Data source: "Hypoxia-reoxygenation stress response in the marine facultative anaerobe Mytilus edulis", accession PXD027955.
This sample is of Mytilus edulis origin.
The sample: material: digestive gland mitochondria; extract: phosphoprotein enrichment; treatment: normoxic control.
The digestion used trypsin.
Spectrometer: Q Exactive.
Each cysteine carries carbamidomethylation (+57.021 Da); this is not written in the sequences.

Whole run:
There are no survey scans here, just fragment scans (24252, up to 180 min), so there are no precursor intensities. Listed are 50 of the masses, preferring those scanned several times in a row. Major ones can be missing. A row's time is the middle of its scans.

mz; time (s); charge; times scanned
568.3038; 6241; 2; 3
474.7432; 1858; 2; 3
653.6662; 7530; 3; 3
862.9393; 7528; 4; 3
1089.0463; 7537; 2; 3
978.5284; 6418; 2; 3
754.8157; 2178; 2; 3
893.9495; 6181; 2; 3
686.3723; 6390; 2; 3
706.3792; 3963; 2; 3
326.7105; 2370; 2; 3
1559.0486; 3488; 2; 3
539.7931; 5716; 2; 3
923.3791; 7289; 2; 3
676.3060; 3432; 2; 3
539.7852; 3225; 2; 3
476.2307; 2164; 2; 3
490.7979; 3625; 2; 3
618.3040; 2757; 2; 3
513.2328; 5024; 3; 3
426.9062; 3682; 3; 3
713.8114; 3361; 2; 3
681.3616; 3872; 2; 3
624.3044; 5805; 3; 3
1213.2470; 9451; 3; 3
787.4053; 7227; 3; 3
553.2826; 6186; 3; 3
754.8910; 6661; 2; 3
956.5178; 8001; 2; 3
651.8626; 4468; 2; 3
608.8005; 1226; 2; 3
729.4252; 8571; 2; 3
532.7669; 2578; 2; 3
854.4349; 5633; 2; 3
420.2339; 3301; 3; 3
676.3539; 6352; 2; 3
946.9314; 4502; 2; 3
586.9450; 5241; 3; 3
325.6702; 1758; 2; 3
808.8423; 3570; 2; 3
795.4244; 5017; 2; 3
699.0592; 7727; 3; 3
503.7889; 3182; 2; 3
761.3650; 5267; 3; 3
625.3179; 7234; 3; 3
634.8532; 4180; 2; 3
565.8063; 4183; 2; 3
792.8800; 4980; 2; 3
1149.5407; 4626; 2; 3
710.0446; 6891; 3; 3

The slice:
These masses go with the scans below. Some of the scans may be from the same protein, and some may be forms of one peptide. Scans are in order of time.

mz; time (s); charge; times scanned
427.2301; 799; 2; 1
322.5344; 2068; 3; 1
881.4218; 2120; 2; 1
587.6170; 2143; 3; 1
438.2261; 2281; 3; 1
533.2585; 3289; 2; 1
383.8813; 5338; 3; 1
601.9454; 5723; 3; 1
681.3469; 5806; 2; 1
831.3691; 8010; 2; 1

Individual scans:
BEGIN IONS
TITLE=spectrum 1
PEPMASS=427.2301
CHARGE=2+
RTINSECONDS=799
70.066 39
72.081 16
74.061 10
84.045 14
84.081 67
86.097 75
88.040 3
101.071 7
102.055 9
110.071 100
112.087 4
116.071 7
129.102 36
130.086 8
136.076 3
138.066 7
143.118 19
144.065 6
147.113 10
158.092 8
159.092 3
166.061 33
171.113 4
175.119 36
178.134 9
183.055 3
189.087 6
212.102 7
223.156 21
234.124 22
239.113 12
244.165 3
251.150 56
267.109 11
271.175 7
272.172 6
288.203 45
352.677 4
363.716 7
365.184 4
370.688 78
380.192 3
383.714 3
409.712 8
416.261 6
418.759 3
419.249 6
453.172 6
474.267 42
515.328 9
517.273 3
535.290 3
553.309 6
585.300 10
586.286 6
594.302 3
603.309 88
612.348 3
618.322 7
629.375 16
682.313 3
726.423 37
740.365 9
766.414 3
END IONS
Possible sequences:
- LHEGEIR [0.99]
Assigned peaks:
ion	m/z
immonium E-18	84.045
immonium L/I	86.097
immonium E	102.055
immonium H	110.071
immonium R-17	112.087
y1-17	158.092
y1	175.119
a2	223.156
internal HE-28	239.113
b2	251.150
internal HE	267.109
y2-17	271.175
y2	288.203
y6^2	370.688
b3	380.192
internal HEGE	453.172
y4	474.267
y5-18	585.300
y5-17	586.286
y5	603.309
y6	740.365

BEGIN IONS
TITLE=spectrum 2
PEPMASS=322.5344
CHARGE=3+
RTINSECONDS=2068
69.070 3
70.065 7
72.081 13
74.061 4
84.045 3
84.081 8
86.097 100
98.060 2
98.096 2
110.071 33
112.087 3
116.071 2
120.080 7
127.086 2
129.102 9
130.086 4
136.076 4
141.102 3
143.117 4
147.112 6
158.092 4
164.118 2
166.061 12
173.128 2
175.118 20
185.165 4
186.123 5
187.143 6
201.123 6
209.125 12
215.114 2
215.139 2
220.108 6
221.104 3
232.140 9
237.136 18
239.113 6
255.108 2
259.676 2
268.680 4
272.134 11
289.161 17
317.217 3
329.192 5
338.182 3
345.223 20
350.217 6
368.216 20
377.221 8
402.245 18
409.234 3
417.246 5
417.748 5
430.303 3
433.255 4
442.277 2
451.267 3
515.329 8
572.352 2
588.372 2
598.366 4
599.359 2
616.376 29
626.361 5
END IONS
Possible sequences:
- LVHTLINR [0.99]
Assigned peaks:
ion	m/z
immonium V	72.081
immonium T	74.061
immonium L/I	86.097
immonium H	110.071
immonium R-17	112.087
y1-17	158.092
y1	175.118
a2	185.165
internal TL-28	187.143
internal TL	215.139
internal HT-18	221.104
internal VH	237.136
internal HT	239.113
y2-17	272.134
y2	289.161
internal VHT	338.182
b3	350.217
y6-18^2	368.216
y6^2	377.221
y3	402.245
y7-18^2	417.748
b4-18	433.255
b4	451.267
y4	515.329
y5-18	598.366
y5	616.376

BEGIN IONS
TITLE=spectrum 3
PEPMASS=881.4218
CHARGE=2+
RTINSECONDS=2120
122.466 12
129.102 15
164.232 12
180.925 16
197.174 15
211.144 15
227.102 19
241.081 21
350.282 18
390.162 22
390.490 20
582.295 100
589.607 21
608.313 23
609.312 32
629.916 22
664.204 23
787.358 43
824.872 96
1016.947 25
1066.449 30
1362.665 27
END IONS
Possible sequences:
- IPPN[+0.9840]QDGSCPIPHNSK [0.35]
- IPPNQDGSCPIPHNSK picked at isotope +1 [0.15]
- IPPNQ[+0.9840]DGSCPIPHNSK [0.10]
The 1 Da shift has two readings: isotope or deamidation.
Assigned peaks, assuming the first:
ion	m/z
y1-18	129.102
b2	211.144
y5	582.295
y15^2	824.872

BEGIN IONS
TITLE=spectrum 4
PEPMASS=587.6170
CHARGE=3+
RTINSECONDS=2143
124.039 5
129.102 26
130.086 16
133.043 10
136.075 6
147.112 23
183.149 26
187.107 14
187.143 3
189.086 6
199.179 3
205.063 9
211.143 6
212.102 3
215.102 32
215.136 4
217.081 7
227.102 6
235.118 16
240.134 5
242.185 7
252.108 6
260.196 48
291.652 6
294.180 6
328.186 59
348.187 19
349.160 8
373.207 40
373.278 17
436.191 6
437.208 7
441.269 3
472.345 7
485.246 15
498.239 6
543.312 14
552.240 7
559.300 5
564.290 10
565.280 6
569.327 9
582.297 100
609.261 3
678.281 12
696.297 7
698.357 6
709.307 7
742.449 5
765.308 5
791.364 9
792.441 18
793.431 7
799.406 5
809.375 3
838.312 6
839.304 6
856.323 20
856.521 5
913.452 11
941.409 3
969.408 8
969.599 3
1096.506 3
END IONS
Possible sequences:
- IPPNQDGSCPIPHNSK [0.99]
Assigned peaks:
ion	m/z
y1-18	129.102
y1-17	130.086
immonium C(cam)	133.043
y1	147.112
a2	183.149
b2	211.143
y5^2	291.652
y3	348.187
internal PHN	349.160
internal PHNS	436.191
y4	485.246
internal PPNQD	552.240
internal PIPHN	559.300
y5-18	564.290
y5	582.297
internal PPNQDG	609.261
b8-18	791.364
y7	792.441
b8	809.375
a9	941.409
b9	969.408
y10	1096.506

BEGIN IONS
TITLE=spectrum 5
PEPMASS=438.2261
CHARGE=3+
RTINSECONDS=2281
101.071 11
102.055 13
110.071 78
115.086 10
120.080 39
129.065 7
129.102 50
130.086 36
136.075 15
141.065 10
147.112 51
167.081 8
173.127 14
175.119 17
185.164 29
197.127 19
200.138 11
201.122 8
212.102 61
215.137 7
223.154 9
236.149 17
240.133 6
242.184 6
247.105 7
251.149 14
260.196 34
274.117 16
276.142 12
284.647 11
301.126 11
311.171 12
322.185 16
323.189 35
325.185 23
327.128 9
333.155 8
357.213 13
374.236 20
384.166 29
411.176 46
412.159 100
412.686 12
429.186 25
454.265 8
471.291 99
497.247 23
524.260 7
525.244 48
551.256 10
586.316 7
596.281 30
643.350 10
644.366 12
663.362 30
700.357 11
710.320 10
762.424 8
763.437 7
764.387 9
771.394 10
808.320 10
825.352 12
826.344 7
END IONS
Possible sequences:
- QYHLANDPNLK [0.99]
Assigned peaks:
ion	m/z
a1	101.071
immonium H	110.071
y1-18	129.102
y1-17	130.086
immonium Y	136.075
y1	147.112
internal PN	212.102
internal HL-28	223.154
y4^2	236.149
y2-18	242.184
internal HL	251.149
y2	260.196
b2-18	274.117
internal YH	301.126
internal HLA	322.185
internal PNL	325.185
internal NDP	327.128
y3-17	357.213
y3	374.236
b3-18	411.176
b3-17	412.159
b7-18^2	412.686
b3	429.186
y4-17	454.265
y4	471.291
b4-18	524.260
b4-17	525.244
y5	586.316
b5-17	596.281
y6	700.357
b6-17	710.320
y7	771.394
b7-17	825.352

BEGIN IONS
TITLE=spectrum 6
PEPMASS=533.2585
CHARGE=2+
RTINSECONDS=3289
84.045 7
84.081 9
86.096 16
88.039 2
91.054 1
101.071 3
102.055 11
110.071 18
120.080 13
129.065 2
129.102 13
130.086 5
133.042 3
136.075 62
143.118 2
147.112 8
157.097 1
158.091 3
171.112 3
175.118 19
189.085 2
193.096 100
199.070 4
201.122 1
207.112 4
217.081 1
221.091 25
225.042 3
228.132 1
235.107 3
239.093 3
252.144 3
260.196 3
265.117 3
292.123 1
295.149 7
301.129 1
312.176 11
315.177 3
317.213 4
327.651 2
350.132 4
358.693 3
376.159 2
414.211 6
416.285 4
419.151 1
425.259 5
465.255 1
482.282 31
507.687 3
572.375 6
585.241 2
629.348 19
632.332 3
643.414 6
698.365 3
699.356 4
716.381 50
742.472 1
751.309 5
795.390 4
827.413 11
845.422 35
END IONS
Possible sequences:
- GYESFGLHR [0.99]
Assigned peaks:
ion	m/z
immonium E-18	84.045
immonium L/I	86.096
immonium E	102.055
immonium H	110.071
immonium F	120.080
immonium Y	136.075
internal GL-28	143.118
y1-17	158.091
internal GL	171.112
y1	175.118
internal ES-28	189.085
a2	193.096
internal ES-18	199.070
internal SF-28	207.112
internal ES	217.081
b2	221.091
internal SF	235.107
y2-17	295.149
y2	312.176
y5^2	315.177
b3	350.132
y6^2	358.693
y7-18^2	414.211
b4-18	419.151
y3	425.259
y4-17	465.255
y4	482.282
y5	629.348
y6-18	698.365
y6-17	699.356
y6	716.381
y7-18	827.413
y7	845.422

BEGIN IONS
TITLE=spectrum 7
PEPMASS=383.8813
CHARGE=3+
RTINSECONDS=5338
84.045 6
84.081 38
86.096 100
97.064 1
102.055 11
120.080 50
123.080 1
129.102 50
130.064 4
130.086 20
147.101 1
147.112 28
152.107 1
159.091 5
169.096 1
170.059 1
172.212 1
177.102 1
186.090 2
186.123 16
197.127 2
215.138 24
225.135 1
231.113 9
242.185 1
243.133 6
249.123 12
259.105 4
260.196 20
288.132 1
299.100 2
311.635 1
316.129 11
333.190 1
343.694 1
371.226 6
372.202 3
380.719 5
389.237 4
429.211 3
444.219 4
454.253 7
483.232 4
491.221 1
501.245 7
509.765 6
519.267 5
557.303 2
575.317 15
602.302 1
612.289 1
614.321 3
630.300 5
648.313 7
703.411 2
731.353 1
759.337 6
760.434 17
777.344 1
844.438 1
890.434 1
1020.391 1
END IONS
Possible sequences:
- LEFGKWEIK [0.99]
Assigned peaks:
ion	m/z
immonium E-18	84.045
immonium K-17	84.081
immonium L/I	86.096
immonium E	102.055
immonium F	120.080
y1-18	129.102
y1-17	130.086
y1	147.112
immonium W	159.091
internal GK	186.123
a2	215.138
y2-18	242.185
b2	243.133
y2	260.196
internal WE-28	288.132
internal WE	316.129
internal FGK	333.190
y5-17^2	343.694
y3-18	371.226
internal GKW	372.202
y6^2	380.719
y3	389.237
b4-18	429.211
internal KWE	444.219
y7^2	454.253
internal GKWE	501.245
y8-18^2	509.765
internal FGKW	519.267
b5-18	557.303
b5	575.317
y5	703.411
y6	760.434
b7	890.434

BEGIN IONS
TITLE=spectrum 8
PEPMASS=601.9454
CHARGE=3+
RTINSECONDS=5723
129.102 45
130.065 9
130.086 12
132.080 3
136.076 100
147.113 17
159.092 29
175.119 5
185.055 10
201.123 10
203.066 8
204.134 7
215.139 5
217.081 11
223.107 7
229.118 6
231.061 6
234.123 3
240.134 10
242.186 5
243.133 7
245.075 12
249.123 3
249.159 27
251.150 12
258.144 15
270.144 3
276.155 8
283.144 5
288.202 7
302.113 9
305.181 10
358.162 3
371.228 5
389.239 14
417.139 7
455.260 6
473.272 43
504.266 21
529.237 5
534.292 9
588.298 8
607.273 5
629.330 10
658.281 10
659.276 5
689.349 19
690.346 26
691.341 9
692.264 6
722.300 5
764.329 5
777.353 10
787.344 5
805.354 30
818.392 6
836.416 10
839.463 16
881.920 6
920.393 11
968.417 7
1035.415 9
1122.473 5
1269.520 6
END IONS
Possible sequences:
- YLKEFSDDDWDLEK picked at isotope +1 [0.99]
Assigned peaks:
ion	m/z
y1-18	129.102
y1-17	130.086
immonium Y	136.076
y1	147.113
immonium W	159.092
internal SD-18	185.055
internal DL-28	201.123
internal SD	203.066
internal LE-28	215.139
internal DL	229.118
internal DD	231.061
internal LK	242.186
internal LE	243.133
a2	249.159
y2-18	258.144
y2	276.155
internal DW	302.113
internal DLE	358.162
y3-18	371.228
y3	389.239
internal DDW	417.139
y4	504.266
b4	534.292
y5	690.346
b12^2	764.329
y7	920.393
y8	1035.415
y10	1269.520

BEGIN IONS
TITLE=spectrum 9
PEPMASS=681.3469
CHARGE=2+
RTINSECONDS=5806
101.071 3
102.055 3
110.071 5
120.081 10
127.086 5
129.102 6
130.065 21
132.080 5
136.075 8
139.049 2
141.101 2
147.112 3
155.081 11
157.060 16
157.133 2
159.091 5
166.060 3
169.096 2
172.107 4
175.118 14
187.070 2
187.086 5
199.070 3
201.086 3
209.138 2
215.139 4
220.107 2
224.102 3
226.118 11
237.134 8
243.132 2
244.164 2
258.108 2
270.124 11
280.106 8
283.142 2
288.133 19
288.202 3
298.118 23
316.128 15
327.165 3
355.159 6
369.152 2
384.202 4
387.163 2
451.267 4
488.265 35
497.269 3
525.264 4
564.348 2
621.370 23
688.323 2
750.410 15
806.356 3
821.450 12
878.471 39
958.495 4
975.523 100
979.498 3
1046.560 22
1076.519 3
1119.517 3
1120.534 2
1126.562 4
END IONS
Possible sequences:
- EWAPGAEGLYLR [0.99]
Assigned peaks:
ion	m/z
a1	102.055
internal PG-28	127.086
immonium Y	136.075
internal AP-28	141.101
internal PG	155.081
immonium W	159.091
internal AP	169.096
y1	175.118
internal EG	187.070
internal AE	201.086
internal APG	226.118
internal GAE	258.108
a2	288.133
y2	288.202
b2-18	298.118
b2	316.128
internal PGAE	355.159
b3-18	369.152
b3	387.163
y3	451.267
y9^2	488.265
internal PGAEGL	525.264
y4	564.348
y5	621.370
y6	750.410
y7	821.450
y8	878.471
y9-17	958.495
y9	975.523
y10	1046.560

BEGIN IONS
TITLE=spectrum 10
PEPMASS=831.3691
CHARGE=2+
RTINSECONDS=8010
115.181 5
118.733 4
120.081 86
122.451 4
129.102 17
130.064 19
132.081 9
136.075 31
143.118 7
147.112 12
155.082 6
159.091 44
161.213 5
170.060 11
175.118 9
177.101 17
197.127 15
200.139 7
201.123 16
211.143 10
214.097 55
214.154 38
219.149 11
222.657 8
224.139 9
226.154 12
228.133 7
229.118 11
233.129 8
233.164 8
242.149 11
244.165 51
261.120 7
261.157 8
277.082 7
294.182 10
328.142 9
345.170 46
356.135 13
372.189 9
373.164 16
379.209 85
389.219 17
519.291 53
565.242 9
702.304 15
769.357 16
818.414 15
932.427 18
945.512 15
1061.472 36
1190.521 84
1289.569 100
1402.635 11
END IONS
Possible sequences:
- WWVEEYQFDGFR [0.99]
Assigned peaks:
ion	m/z
immonium F	120.081
immonium Y	136.075
immonium W	159.091
y1	175.118
internal VE-28	201.123
internal VE	229.118
a2	345.170
b2	373.164
y3	379.209
y6	769.357
y7	932.427
y8	1061.472
y9	1190.521
y10	1289.569

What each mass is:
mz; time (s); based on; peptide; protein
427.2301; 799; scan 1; LHEGEIR; 1,4-alpha-glucan branching enzyme (A0A8S3RKR2)
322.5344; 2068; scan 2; LVHTLINR; 1,4-alpha-glucan branching enzyme (A0A8S3RKR2)
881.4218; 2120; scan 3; IPPN[+0.9840]QDGSCPIPHNSK (only a guess); 1,4-alpha-glucan branching enzyme (A0A8S3RKR2), if the peptide is right
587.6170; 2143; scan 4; IPPNQDGSCPIPHNSK; 1,4-alpha-glucan branching enzyme (A0A8S3RKR2)
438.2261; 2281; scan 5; QYHLANDPNLK; 1,4-alpha-glucan branching enzyme (A0A8S3RKR2)
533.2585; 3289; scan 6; GYESFGLHR; 1,4-alpha-glucan branching enzyme (A0A8S3RKR2)
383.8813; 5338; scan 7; LEFGKWEIK; 1,4-alpha-glucan branching enzyme (A0A8S3RKR2)
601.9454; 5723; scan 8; YLKEFSDDDWDLEK picked at isotope +1; 1,4-alpha-glucan branching enzyme (A0A8S3RKR2)
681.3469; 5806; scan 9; EWAPGAEGLYLR; 1,4-alpha-glucan branching enzyme (A0A8S3RKR2)
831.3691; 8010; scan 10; WWVEEYQFDGFR; 1,4-alpha-glucan branching enzyme (A0A8S3RKR2)

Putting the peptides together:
- Scans 1, 2, 4, 5, 6, 7, 8, 9 and 10: 9 peptides of 1,4-alpha-glucan branching enzyme (MEDL_23370, A0A8S3RKR2). These scans cover residues 25-31, 57-65, 75-86, 102-126, 332-343, 434-455 and 554-564 of its 688 residues. Scan 3 may belong here too.